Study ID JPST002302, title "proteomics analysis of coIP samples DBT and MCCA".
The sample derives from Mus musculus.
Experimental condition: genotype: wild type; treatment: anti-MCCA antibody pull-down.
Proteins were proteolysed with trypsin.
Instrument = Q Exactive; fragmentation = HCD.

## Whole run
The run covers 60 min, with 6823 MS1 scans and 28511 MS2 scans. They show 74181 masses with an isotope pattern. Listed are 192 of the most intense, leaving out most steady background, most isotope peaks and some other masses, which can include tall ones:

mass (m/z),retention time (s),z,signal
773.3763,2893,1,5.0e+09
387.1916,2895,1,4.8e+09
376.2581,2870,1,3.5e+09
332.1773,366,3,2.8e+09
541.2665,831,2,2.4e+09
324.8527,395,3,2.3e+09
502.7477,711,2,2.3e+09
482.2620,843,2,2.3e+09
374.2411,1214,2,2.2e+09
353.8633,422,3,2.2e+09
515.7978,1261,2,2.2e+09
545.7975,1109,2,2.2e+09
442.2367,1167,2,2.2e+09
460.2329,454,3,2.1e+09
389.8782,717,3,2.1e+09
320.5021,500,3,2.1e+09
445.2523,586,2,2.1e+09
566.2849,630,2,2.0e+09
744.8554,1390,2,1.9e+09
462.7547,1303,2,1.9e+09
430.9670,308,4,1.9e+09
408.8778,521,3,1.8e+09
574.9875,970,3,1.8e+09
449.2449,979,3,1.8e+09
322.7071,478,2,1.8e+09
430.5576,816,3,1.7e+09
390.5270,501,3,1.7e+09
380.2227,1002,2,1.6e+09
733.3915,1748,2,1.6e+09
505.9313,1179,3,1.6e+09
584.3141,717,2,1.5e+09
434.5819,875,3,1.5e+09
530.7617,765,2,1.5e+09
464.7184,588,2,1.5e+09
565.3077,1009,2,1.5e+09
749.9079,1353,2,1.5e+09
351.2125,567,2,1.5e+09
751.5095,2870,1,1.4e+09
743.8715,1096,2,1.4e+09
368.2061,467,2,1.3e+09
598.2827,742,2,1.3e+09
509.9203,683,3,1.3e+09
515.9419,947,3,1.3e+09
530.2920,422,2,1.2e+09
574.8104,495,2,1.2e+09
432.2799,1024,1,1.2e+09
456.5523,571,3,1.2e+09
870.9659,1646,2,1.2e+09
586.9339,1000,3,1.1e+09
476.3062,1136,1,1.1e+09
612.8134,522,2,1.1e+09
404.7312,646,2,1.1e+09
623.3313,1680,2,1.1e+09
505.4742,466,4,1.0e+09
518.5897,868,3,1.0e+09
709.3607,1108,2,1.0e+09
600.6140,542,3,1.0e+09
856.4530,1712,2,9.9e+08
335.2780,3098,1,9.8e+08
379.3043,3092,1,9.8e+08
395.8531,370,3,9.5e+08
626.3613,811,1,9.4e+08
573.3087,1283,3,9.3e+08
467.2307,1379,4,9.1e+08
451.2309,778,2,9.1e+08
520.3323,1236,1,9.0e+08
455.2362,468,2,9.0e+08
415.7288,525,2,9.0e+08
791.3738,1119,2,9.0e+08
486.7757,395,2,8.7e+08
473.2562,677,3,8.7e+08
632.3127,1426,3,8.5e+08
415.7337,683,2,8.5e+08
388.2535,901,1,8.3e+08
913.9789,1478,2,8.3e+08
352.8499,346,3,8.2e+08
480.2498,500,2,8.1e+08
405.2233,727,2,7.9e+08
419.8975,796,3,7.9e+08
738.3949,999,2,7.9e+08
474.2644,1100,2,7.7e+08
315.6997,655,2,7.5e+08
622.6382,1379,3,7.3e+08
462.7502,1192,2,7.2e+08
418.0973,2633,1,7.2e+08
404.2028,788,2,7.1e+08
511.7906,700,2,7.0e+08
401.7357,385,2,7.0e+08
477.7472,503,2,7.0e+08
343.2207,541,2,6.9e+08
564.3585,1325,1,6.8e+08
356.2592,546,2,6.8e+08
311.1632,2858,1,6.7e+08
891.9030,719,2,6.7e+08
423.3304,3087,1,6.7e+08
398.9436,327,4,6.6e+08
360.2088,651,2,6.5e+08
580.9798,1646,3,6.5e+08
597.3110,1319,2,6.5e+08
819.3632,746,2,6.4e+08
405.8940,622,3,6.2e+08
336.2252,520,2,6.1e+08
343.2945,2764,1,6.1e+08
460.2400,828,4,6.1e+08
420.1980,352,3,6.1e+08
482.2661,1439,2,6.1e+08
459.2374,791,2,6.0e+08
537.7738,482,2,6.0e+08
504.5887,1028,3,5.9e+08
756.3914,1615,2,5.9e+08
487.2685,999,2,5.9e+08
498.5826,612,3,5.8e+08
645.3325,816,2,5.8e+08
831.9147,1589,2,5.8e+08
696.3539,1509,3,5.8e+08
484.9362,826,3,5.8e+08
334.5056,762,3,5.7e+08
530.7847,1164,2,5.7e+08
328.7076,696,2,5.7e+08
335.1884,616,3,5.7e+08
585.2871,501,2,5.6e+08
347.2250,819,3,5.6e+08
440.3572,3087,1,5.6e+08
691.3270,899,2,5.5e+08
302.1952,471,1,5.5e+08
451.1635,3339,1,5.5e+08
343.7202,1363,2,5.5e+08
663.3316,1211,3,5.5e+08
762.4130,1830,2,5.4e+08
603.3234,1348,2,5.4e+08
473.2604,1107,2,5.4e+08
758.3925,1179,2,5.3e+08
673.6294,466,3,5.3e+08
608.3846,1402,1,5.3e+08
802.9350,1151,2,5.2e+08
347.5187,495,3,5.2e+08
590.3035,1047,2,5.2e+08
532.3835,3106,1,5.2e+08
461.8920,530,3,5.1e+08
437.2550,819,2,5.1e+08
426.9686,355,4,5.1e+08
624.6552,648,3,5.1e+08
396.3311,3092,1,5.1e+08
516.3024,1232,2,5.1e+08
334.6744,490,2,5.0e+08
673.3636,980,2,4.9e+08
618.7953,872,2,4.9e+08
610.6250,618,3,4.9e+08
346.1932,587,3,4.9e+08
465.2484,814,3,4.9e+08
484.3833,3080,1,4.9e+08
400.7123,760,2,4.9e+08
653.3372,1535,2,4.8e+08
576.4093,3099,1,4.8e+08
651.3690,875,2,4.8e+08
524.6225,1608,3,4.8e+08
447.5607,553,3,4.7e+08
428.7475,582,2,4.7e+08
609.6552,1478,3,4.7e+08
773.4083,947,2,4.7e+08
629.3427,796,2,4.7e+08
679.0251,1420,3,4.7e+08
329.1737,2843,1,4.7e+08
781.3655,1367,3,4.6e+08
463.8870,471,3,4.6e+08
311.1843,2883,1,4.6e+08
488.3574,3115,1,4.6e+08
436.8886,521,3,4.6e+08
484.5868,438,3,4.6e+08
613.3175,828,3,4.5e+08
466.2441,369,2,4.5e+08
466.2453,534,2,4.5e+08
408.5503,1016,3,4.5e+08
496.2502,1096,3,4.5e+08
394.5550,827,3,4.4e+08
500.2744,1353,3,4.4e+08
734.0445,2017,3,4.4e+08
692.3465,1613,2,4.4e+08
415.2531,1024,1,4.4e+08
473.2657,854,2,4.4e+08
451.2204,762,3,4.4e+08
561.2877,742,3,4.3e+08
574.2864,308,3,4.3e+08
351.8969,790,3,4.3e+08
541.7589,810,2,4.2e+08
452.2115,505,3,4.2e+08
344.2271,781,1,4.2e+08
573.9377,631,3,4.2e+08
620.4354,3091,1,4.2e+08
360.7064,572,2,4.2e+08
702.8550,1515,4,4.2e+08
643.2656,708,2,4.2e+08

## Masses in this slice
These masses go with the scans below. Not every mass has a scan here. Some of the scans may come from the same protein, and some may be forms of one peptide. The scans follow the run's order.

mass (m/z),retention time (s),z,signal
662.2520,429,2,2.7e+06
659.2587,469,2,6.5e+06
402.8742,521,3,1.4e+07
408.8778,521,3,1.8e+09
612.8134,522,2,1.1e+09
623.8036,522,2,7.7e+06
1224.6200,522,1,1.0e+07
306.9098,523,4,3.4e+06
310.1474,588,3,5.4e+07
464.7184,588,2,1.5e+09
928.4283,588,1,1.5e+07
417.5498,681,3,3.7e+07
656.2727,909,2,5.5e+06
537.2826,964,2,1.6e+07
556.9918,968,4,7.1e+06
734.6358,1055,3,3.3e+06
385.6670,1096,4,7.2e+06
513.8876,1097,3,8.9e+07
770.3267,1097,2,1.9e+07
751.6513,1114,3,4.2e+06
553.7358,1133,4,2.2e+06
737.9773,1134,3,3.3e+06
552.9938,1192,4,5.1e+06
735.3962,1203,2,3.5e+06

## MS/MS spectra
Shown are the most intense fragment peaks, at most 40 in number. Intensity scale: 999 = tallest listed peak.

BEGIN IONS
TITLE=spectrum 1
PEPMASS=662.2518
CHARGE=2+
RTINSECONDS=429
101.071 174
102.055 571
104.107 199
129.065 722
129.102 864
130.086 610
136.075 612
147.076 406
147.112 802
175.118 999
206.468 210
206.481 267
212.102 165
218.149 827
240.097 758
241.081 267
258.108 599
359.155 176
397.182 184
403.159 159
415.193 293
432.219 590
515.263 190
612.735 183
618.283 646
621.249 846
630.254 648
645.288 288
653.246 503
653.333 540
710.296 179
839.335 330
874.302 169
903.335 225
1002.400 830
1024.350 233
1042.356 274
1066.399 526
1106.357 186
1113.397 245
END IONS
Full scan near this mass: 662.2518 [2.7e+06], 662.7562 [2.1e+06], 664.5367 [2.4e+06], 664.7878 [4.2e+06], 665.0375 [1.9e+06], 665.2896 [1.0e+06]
Candidates:
1. EQYEEEM[Oxidation]EAK plus a sodium ion in place of a proton (+21.982 Da), site not determined | 40%
2. something else | 60%
Source protein: Myosin-6 (Myh6, Q02566), if the peptide is right
Annotated peaks: 129.102 is y1-H2O+, 1002.400 is y8-CH4SO+, 218.149 is y2+, 147.112 is y1+, 240.097 is b2-H2O+, 630.254 is p-CH4SO++, 136.075 is immonium Y, 130.086 is y1-NH3+, 258.108 is b2+, 102.055 is a1+, 1066.399 is y8+, 653.246 is p-H2O++, 839.335 is y7-CH4SO+, 1042.356 is b8-CH4SO+, 241.081 is b2-NH3+, 1113.397 is b9-CH4SO+, 903.335 is y7+, 1106.357 is b8+, 710.296 is y6-CH4SO+, 101.071 is immonium Q, 403.159 is b3-H2O+

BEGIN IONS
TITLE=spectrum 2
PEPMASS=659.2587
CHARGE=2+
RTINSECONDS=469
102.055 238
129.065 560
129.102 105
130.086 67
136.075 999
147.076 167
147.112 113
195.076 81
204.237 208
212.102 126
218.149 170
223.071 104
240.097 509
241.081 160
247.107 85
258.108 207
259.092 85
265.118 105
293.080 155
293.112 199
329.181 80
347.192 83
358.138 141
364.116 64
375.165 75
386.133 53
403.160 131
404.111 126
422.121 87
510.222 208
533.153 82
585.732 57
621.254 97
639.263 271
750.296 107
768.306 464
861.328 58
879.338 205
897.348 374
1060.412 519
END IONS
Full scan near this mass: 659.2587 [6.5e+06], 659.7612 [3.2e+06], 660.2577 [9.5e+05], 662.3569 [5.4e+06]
Candidates:
1. EQYEEEM[Dioxidation]EAK | 90%
Source protein: Myosin-6 (Myh6, Q02566)
Annotated peaks: 136.075 is immonium Y, 1060.412 is y8+, 240.097 is b2-H2O+, 768.306 is y6+, 897.348 is y7+, 639.263 is y5+, 102.055 is a1+, 510.222 is y4+, 258.108 is b2+, 879.338 is y7-H2O+, 293.112 is internal YE, 218.149 is y2+, 241.081 is b2-NH3+, 293.080 is internal EM[Dioxidation], 403.160 is b3-H2O+, 404.111 is internal EEM[Dioxidation]-H2O, 147.112 is y1+, 750.296 is y6-H2O+, 265.118 is internal YE-CO, 129.102 is y1-H2O+, 621.254 is y5-H2O+, 422.121 is internal EEM[Dioxidation], 259.092 is internal EE, 347.192 is y3+, 329.181 is y3-H2O+, 130.086 is y1-NH3+, 364.116 is internal M[Dioxidation]EA, 585.732 is y9-H2O++

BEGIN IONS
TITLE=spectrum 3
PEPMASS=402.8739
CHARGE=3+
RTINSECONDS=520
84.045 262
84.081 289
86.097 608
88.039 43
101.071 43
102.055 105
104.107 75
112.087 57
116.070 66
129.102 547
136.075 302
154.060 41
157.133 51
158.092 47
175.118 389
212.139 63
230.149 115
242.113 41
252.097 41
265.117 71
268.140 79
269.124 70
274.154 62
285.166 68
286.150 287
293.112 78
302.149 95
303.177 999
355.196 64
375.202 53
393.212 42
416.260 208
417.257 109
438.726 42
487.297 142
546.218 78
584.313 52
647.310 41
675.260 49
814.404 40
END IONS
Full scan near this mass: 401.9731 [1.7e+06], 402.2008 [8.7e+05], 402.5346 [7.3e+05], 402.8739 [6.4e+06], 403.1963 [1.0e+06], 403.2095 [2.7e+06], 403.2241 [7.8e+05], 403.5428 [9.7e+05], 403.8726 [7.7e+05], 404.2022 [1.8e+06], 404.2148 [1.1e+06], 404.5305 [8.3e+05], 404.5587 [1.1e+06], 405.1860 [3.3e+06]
Candidates:
1. TKYETD[Dehydrated]AIQR | 65%
2. TKYET[Dehydrated]DAIQR | 15%
3. TKYE[Dehydrated]TDAIQR | 10%
These differ only in where the modification sits.
Source protein: Myosin-6 (Myh6, Q02566) (or a close relative)
Annotated peaks, assuming the first: 303.177 is y2+, 86.097 is immonium L/I, 175.118 is y1+, 136.075 is immonium Y, 84.081 is immonium K-NH3, 286.150 is y2-NH3+, 84.045 is immonium E-H2O, 416.260 is y3+, 487.297 is y4+, 230.149 is b2+, 102.055 is immonium E, 293.112 is internal YE, 265.117 is internal YE-CO, 285.166 is y2-H2O+, 212.139 is b2-H2O+, 112.087 is immonium R-NH3, 375.202 is b3-H2O+, 584.313 is y5+, 158.092 is y1-NH3+, 101.071 is immonium Q, 393.212 is b3+, 814.404 is y7+

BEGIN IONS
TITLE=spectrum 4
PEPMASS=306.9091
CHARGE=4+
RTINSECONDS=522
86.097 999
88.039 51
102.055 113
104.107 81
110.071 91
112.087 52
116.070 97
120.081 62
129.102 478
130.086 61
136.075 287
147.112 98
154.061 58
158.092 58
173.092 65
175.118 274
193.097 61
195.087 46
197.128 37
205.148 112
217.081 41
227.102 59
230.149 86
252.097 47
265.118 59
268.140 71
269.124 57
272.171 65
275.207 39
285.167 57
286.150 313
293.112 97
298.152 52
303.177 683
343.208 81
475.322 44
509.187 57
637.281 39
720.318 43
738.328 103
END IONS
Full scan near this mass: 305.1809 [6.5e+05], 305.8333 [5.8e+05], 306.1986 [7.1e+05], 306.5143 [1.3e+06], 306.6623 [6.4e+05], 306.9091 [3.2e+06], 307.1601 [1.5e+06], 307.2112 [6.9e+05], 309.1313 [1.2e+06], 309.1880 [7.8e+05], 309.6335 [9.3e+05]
Candidates:
1. TKYETDAIQR | 90%
Source protein: Myosin-6 (Myh6, Q02566) (or a close relative)
Annotated peaks: 86.097 is immonium L/I, 303.177 is y2+, 286.150 is y2-NH3+, 136.075 is immonium Y, 175.118 is y1+, 102.055 is immonium E, 738.328 is b6+, 293.112 is internal YE, 230.149 is b2+, 265.118 is internal YE-CO, 158.092 is y1-NH3+, 285.167 is y2-H2O+, 509.187 is internal YETD, 112.087 is immonium R-NH3, 88.039 is immonium D, 720.318 is b6-H2O+, 217.081 is internal TD

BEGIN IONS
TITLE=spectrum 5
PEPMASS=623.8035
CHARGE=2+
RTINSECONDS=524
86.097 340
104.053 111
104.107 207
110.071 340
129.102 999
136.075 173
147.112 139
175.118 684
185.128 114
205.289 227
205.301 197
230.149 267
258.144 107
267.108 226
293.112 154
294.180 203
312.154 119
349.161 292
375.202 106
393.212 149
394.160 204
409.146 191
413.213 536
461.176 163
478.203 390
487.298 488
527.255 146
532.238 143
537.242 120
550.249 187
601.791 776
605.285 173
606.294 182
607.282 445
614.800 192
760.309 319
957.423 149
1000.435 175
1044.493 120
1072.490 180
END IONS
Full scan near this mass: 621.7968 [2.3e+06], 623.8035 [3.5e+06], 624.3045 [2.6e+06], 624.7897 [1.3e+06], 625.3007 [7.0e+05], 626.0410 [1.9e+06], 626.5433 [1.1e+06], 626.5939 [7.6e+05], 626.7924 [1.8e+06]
Candidates:
1. TKYETDAIQR and a sodium ion in place of a proton (+21.982 Da), position not fixed by the fragments | 40%
2. something else | 60%
Source protein: Myosin-6 (Myh6, Q02566) (or a close relative), if the peptide is right
Annotated peaks: 175.118 is y1+, 487.298 is y4+, 86.097 is immonium L/I, 760.309 is b6+, 230.149 is b2+, 614.800 is p-H2O++, 1072.490 is b9+, 1000.435 is y8-NH3+, 136.075 is immonium Y, 393.212 is b3+, 1044.493 is a9+, 375.202 is b3-H2O+

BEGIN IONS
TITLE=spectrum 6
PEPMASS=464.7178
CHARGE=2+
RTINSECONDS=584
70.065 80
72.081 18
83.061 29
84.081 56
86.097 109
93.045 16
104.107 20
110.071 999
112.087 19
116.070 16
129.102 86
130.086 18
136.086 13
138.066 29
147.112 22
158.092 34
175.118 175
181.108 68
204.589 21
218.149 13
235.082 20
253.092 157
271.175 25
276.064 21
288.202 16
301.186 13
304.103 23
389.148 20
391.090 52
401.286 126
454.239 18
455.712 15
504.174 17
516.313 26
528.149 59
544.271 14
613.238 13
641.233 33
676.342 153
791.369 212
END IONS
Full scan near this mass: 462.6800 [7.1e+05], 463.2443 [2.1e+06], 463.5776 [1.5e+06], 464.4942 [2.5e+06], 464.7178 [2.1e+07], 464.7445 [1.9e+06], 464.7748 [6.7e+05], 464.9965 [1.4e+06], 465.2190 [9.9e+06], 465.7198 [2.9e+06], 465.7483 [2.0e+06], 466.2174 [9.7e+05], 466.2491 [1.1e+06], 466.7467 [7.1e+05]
Candidates:
1. HDC[Carbamidomethyl]DLLR | 99%
Source protein: Myosin-6 (Myh6, Q02566) (or a close relative)
Annotated peaks: 110.071 is immonium H, 791.369 is y6+, 175.118 is y1+, 253.092 is b2+, 676.342 is y5+, 401.286 is y3+, 86.097 is immonium L/I, 528.149 is b4+, 391.090 is internal DC[Carbamidomethyl]D, 158.092 is y1-NH3+, 641.233 is b5+, 516.313 is y4+, 271.175 is y2-NH3+, 276.064 is internal DC[Carbamidomethyl], 235.082 is b2-H2O+, 389.148 is internal C[Carbamidomethyl]DL, 112.087 is immonium R-NH3, 504.174 is internal DC[Carbamidomethyl]DL, 288.202 is y2+, 455.712 is p-H2O++, 613.238 is a5+

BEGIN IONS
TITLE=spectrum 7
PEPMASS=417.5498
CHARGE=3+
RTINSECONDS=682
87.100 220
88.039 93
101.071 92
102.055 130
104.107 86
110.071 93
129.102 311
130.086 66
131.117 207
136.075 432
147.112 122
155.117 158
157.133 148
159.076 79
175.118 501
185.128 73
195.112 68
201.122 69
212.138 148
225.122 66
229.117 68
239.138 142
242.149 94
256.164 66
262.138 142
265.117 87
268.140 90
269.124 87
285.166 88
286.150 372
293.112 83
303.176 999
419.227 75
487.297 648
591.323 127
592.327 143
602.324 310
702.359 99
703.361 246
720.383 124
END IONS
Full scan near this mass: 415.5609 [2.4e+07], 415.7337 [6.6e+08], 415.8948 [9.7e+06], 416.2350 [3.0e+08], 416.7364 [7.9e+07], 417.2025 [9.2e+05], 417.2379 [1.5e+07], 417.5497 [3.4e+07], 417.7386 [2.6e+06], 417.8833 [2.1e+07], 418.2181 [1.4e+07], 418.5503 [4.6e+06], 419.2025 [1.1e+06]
Against scan 4, the neutral mass is about 26.02 Da heavier. The peaks in common include that scan's y1+ and y2+. Moved by the same mass: that scan's b2+ to 256.164.
Candidates:
1. [Delta:H(2)C(2)]-TKYETDAIQR | 80%
2. something else | 20%
Source protein: Myosin-6 (Myh6, Q02566) (or a close relative), if the peptide is right
Annotated peaks: 303.176 is y2+, 487.297 is y4+, 175.118 is y1+, 136.075 is immonium Y, 286.150 is y2-NH3+, 602.324 is y5+, 157.133 is internal AI-CO, 239.138 is b2-NH3+, 102.055 is immonium E, 242.149 is internal IQ, 88.039 is immonium D, 101.071 is immonium Q, 285.166 is y2-H2O+, 265.117 is internal YE-CO, 293.112 is internal YE, 419.227 is b3+, 185.128 is internal AI, 256.164 is b2+

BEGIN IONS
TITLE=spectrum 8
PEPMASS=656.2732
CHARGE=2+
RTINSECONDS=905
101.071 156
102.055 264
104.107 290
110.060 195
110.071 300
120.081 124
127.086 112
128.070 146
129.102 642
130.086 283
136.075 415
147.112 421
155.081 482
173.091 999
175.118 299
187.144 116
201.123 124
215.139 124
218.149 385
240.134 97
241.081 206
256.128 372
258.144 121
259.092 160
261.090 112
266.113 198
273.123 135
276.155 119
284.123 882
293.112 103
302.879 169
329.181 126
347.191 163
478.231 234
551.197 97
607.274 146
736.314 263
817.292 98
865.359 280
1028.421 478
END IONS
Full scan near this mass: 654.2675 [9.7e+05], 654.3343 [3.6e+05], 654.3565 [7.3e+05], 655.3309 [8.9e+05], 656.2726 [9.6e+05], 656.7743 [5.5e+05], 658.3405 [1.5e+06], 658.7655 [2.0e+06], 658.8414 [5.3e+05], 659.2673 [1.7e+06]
Compared with scan 2, this peptide measures about 5.97 Da lighter. Recurring here: scan 2's y1+, y2+ and y3+.
Candidates:
1. [Delta:H(2)C(2)]-EQYEEEMEAK | 90%
Source protein: Myosin-6 (Myh6, Q02566)
Annotated peaks: 284.123 is b2+, 129.102 is y1-H2O+, 1028.421 is y8+, 147.112 is y1+, 136.075 is immonium Y, 218.149 is y2+, 256.128 is a2+, 130.086 is y1-NH3+, 865.359 is y7+, 102.055 is immonium E, 736.314 is y6+, 478.231 is y4+, 241.081 is internal EE-H2O, 266.113 is b2-H2O+, 347.191 is y3+, 259.092 is internal EE, 101.071 is immonium Q, 128.070 is a1+, 607.274 is y5+, 329.181 is y3-H2O+, 201.123 is y2-NH3+, 261.090 is internal EM, 293.112 is internal YE, 817.292 is b6-NH3+, 551.197 is internal YEEE

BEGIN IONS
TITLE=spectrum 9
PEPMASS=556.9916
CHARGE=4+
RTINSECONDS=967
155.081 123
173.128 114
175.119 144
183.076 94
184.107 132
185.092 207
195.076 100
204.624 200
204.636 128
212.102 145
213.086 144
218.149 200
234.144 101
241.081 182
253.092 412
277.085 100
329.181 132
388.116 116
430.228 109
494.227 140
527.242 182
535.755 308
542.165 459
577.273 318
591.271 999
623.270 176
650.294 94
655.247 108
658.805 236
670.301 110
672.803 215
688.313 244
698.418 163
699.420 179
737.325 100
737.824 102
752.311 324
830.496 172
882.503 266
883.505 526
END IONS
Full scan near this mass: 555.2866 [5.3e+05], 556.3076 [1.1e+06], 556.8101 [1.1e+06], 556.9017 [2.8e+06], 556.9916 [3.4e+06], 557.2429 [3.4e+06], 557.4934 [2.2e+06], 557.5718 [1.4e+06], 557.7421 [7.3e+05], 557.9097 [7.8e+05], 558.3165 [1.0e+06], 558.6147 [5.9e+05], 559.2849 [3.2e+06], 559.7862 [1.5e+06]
Candidates:
1. HDC[Propionamide]DLLREQYEEEM[Oxidation]EAK | 75%
2. something else | 25%
Source protein: Myosin-6 (Myh6, Q02566), if the peptide is right
Annotated peaks: 591.271 is b9++, 542.165 is b4+, 253.092 is b2+, 752.311 is y6+, 577.273 is internal REQY, 688.313 is y6-CH4SO+, 672.803 is b10++, 218.149 is y2+, 527.242 is b8++, 623.270 is y5+, 494.227 is y4+, 329.181 is y3-H2O+, 430.228 is y4-CH4SO+, 655.247 is b5+, 737.824 is b11++ M+1, 277.085 is internal EM[Oxidation], 737.325 is b11++

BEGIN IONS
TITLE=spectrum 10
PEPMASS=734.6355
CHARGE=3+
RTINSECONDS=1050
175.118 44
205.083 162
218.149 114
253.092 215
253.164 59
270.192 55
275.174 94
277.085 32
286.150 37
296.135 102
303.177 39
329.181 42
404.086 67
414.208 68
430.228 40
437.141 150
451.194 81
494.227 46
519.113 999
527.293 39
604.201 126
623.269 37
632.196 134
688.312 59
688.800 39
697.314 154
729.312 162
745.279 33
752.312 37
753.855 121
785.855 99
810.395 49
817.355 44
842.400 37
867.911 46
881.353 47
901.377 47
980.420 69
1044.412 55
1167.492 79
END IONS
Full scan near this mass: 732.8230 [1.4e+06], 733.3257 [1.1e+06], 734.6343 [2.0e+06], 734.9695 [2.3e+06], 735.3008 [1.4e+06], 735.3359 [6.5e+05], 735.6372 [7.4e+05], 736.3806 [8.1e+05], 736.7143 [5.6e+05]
Candidates:
1. HDC[Trioxidation]DLLREQYEEEM[Oxidation]EAK | 90%
Source protein: Myosin-6 (Myh6, Q02566)
Annotated peaks: 519.113 is b4+, 253.092 is b2+, 729.312 is y11++, 697.314 is y11-CH4SO++, 632.196 is b5+, 604.201 is a5+, 753.855 is y12-CH4SO++, 218.149 is y2+, 785.855 is y12++, 451.194 is b7++, 980.420 is y8-CH4SO+, 414.208 is internal REQ, 404.086 is b3+, 688.312 is y6-CH4SO+, 1044.412 is y8+, 270.192 is internal LR, 810.395 is y13-CH4SO++, 901.377 is b7+, 881.353 is y7+, 494.227 is y4+, 817.355 is y7-CH4SO+, 329.181 is y3-H2O+, 430.228 is y4-CH4SO+, 527.293 is internal LREQ, 842.400 is y13++, 623.269 is y5+, 752.312 is y6+, 286.150 is internal RE, 745.279 is b6+, 277.085 is internal EM[Oxidation]

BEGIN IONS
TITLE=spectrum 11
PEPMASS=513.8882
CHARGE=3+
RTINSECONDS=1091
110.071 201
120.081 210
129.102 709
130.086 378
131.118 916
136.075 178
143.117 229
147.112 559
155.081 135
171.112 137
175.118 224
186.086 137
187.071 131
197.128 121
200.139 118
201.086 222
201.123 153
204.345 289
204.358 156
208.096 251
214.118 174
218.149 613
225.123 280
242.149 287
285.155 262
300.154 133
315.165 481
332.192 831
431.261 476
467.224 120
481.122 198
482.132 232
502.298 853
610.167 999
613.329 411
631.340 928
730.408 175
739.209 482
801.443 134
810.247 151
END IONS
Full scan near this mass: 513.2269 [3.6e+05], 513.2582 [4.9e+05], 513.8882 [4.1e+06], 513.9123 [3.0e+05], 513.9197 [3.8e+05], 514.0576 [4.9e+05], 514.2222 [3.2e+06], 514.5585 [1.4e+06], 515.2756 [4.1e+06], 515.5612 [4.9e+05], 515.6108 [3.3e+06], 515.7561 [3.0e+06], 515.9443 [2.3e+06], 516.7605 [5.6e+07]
Candidates:
1. LQDAEEAVEAVNAK, carrying an iron(III) ion in place of three protons (+52.911 Da) at an undetermined site | 90%
Source protein: Myosin-6 (Myh6, Q02566) (or a close relative)
Annotated peaks: 610.167 is b5+, 631.340 is y6+, 502.298 is y5+, 332.192 is y3+, 129.102 is y1-H2O+, 218.149 is y2+, 147.112 is y1+, 739.209 is b6+, 315.165 is y3-NH3+, 431.261 is y4+, 613.329 is y6-H2O+, 130.086 is y1-NH3+, 242.149 is b2+, 225.123 is b2-NH3+, 285.155 is internal AVN, 143.117 is internal AV-CO, 201.086 is internal AE, 481.122 is b4+, 730.408 is y7+, 214.118 is internal VN, 201.123 is y2-NH3+, 810.247 is b7+, 186.086 is internal NA, 171.112 is internal AV, 801.443 is y8+, 300.154 is internal EAV, 200.139 is y2-H2O+

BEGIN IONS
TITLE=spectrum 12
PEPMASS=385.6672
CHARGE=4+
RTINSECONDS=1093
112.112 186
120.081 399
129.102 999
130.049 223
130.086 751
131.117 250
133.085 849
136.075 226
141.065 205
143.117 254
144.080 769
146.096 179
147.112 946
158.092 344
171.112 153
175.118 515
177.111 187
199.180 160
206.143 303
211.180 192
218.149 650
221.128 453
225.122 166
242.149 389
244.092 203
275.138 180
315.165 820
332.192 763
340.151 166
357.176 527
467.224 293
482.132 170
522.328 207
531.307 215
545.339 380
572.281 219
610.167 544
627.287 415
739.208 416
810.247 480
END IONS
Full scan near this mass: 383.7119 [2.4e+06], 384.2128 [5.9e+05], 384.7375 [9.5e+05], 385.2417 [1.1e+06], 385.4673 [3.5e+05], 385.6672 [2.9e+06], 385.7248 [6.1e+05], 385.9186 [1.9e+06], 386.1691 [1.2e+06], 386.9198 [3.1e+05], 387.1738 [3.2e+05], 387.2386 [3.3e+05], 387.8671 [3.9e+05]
Same neutral mass as scan 11, in a different charge state and at about the same time. A modification may sit on another residue here, which would move the fragments between the two sites. Recurring here: that scan's b2+, b5+, b6+, b7+, y1+, y2+ and y3+.
Candidates:
1. LQDAEEAVEAVNAK with an iron(III) ion in place of three protons (+52.911 Da); the site is not settled | 90%
Source protein: Myosin-6 (Myh6, Q02566) (or a close relative)
Annotated peaks: 129.102 is y1-H2O+, 147.112 is y1+, 315.165 is y3-NH3+, 332.192 is y3+, 130.086 is y1-NH3+, 218.149 is y2+, 610.167 is b5+, 357.176 is b3+, 810.247 is b7+, 739.208 is b6+, 242.149 is b2+, 143.117 is internal AV-CO, 244.092 is internal QD, 340.151 is b3-NH3+, 225.122 is b2-NH3+, 171.112 is internal AV

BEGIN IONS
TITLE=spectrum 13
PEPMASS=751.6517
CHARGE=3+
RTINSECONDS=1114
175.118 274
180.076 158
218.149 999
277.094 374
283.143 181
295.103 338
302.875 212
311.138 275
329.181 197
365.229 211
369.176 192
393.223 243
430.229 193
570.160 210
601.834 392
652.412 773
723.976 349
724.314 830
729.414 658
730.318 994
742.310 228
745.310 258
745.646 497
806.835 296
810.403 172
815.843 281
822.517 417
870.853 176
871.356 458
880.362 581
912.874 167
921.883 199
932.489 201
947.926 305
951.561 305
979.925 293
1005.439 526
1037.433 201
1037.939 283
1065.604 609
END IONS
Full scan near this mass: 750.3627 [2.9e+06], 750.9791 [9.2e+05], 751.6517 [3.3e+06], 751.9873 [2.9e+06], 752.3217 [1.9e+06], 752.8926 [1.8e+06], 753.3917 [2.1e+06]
Candidates:
1. [Acetyl]-HDC[Carbamidomethyl]DLLREQYEEEM[Oxidation]EAK | 35%
2. something else | 65%
Source protein: Myosin-6 (Myh6, Q02566), if the peptide is right
Annotated peaks: 218.149 is y2+, 730.318 is p-CH4SO+++, 880.362 is b13++, 1005.439 is y16-CH4SO++, 745.646 is p-H2O+++, 871.356 is b13-H2O++, 277.094 is b2-H2O+, 295.103 is b2+, 947.926 is y15-CH4SO++, 806.835 is b12-H2O++, 979.925 is y15++, 1037.939 is y16++ M+1, 815.843 is b12++, 742.310 is b11-H2O++, 570.160 is b4+, 1037.433 is y16++, 329.181 is y3-H2O+, 430.229 is y4-CH4SO+, 180.076 is b1+

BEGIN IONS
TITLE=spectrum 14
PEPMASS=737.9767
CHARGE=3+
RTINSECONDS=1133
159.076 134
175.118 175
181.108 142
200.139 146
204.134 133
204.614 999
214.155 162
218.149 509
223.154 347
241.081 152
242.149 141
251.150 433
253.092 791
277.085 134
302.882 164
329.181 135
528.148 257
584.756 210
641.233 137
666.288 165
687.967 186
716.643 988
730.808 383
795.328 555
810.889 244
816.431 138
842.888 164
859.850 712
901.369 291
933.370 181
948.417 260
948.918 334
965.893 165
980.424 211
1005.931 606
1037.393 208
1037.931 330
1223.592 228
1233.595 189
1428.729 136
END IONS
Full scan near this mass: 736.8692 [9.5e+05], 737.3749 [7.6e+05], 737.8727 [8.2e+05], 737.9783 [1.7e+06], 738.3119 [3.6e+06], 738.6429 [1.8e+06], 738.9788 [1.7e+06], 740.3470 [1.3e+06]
Against scan 6, this peptide measures about 1283.49 Da heavier. The peaks in common include that scan's b2+, b4+ and b5+.
Candidates:
1. HDC[Carbamidomethyl]DLLREQ[Deamidated]YEEEM[Oxidation]EAK | 95%
Source protein: Myosin-6 (Myh6, Q02566)
Annotated peaks: 716.643 is p-CH4SO+++, 253.092 is b2+, 859.850 is b13++, 1005.931 is y16-CH4SO++, 795.328 is b12++, 218.149 is y2+, 730.808 is b11++, 948.918 is y15-CH4SO++ M+1, 1037.931 is y16++, 948.417 is y15-CH4SO++, 528.148 is b4+, 810.889 is y13-CH4SO++, 980.424 is y15++, 584.756 is b9++, 933.370 is b14++, 666.288 is b10++, 842.888 is y13++, 200.139 is y2-H2O+, 641.233 is b5+, 329.181 is y3-H2O+

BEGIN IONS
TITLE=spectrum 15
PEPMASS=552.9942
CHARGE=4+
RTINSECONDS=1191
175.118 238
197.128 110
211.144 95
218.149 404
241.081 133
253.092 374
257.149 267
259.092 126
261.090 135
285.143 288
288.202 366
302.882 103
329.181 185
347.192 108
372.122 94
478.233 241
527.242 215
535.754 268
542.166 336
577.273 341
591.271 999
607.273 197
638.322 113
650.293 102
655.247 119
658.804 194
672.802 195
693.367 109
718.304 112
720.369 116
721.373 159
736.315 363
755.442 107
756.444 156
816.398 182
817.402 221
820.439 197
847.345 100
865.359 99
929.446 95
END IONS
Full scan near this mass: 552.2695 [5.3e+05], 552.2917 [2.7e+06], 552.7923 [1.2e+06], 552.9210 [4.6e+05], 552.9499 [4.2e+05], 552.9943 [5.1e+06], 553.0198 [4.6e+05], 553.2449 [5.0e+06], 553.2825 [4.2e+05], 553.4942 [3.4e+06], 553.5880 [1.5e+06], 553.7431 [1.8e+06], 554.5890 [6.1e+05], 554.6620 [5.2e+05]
Compared with scan 8, this peptide measures about 897.42 Da heavier. The peaks in common include scan 8's y2+, y3+, y4+, y5+, y6+ and y7+.
Candidates:
1. HDC[Propionamide]DLLREQYEEEMEAK | 75%
2. something else | 25%
Source protein: Myosin-6 (Myh6, Q02566), if the peptide is right
Annotated peaks: 591.271 is b9++, 218.149 is y2+, 253.092 is b2+, 736.315 is y6+, 577.273 is internal REQY, 542.166 is b4+, 478.233 is y4+, 527.242 is b8++, 607.273 is y5+, 672.802 is b10++, 329.181 is y3-H2O+, 261.090 is internal EM, 241.081 is internal EE-H2O, 259.092 is internal EE, 655.247 is b5+, 718.304 is y6-H2O+, 347.192 is y3+, 847.345 is y7-H2O+, 865.359 is y7+

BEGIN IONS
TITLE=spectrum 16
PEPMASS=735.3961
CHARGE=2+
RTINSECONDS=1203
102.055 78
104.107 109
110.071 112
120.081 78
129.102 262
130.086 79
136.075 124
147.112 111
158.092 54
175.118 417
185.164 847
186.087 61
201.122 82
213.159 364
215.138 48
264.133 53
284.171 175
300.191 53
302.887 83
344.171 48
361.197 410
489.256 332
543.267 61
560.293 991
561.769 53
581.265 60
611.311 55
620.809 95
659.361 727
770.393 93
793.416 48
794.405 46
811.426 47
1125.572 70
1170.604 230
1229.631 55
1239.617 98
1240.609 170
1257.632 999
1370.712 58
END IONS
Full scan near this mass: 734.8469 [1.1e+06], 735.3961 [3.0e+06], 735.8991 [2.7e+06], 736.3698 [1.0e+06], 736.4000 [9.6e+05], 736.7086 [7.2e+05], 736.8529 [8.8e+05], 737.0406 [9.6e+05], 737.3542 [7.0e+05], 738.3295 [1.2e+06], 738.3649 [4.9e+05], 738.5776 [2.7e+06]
Candidates:
1. VLSKANSE[Dehydrated]VAQWR | 80%
2. VLSKANS[Dehydrated]EVAQWR | 10%
These differ only in where the modification sits.
Source protein: Myosin-6 (Myh6, Q02566) (or a close relative)
Annotated peaks, assuming the first: 1257.632 is y11+, 560.293 is y4+, 185.164 is a2+, 659.361 is y5+, 175.118 is y1+, 361.197 is y2+, 213.159 is b2+, 489.256 is y3+, 1170.604 is y10+, 1240.609 is y11-NH3+, 1239.617 is y11-H2O+, 620.809 is y11-NH3++, 770.393 is y6+, 201.122 is internal LS, 543.267 is y4-NH3+, 186.087 is internal AN, 1370.712 is y12+, 158.092 is y1-NH3+, 300.191 is b3+, 344.171 is y2-NH3+, 793.416 is b8-H2O+, 811.426 is b8+, 794.405 is b8-NH3+

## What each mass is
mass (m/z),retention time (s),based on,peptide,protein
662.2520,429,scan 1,"EQYEEEM[Oxidation]EAK and a sodium ion in place of a proton (+21.982 Da), position not fixed by the fragments (only a guess)","Myh6, if the peptide is right"
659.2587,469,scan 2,EQYEEEM[Dioxidation]EAK,Myh6
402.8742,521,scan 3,TKYETD[Dehydrated]AIQR (site uncertain),Myh6 (or a close relative)
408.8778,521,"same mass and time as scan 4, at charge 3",TKYETDAIQR,Myh6 (or a close relative)
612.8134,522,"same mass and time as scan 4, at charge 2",TKYETDAIQR,Myh6 (or a close relative)
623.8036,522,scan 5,"TKYETDAIQR and a sodium ion in place of a proton (+21.982 Da), position not fixed by the fragments (only a guess)","Myh6 (or a close relative), if the peptide is right"
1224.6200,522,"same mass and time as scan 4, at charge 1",TKYETDAIQR,Myh6 (or a close relative)
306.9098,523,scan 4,TKYETDAIQR,Myh6 (or a close relative)
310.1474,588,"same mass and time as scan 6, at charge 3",HDC[Carbamidomethyl]DLLR,Myh6 (or a close relative)
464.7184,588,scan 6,HDC[Carbamidomethyl]DLLR,Myh6 (or a close relative)
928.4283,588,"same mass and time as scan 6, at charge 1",HDC[Carbamidomethyl]DLLR,Myh6 (or a close relative)
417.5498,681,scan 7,[Delta:H(2)C(2)]-TKYETDAIQR (uncertain),"Myh6 (or a close relative), if the peptide is right"
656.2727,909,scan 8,[Delta:H(2)C(2)]-EQYEEEMEAK,Myh6
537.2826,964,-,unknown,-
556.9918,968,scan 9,HDC[Propionamide]DLLREQYEEEM[Oxidation]EAK (uncertain),"Myh6, if the peptide is right"
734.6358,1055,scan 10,HDC[Trioxidation]DLLREQYEEEM[Oxidation]EAK,Myh6
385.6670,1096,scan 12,LQDAEEAVEAVNAK with an iron(III) ion in place of three protons (+52.911 Da); the site is not settled,Myh6 (or a close relative)
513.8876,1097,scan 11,LQDAEEAVEAVNAK with an iron(III) ion in place of three protons (+52.911 Da); the site is not settled,Myh6 (or a close relative)
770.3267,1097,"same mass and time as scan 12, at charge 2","LQDAEEAVEAVNAK, carrying an iron(III) ion in place of three protons (+52.911 Da) at an undetermined site",Myh6 (or a close relative)
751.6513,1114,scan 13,[Acetyl]-HDC[Carbamidomethyl]DLLREQYEEEM[Oxidation]EAK (only a guess),"Myh6, if the peptide is right"
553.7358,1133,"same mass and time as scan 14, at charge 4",HDC[Carbamidomethyl]DLLREQ[Deamidated]YEEEM[Oxidation]EAK,Myh6
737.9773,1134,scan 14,HDC[Carbamidomethyl]DLLREQ[Deamidated]YEEEM[Oxidation]EAK,Myh6
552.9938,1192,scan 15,HDC[Propionamide]DLLREQYEEEMEAK (uncertain),"Myh6, if the peptide is right"
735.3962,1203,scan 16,VLSKANSE[Dehydrated]VAQWR (site uncertain),Myh6 (or a close relative)

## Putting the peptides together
- Scans 2, 3, 4, 6, 8, 10, 11, 12, 14 and 16: 6 peptides of Myosin-6 (Myh6, Q02566). These scans cover residues 1340-1356, 1362-1384 and 1399-1412 of its 1938 residues. 4 of the peptides could also come from a close relative. Scans 1, 5, 7, 9, 13 and 15 may belong here too.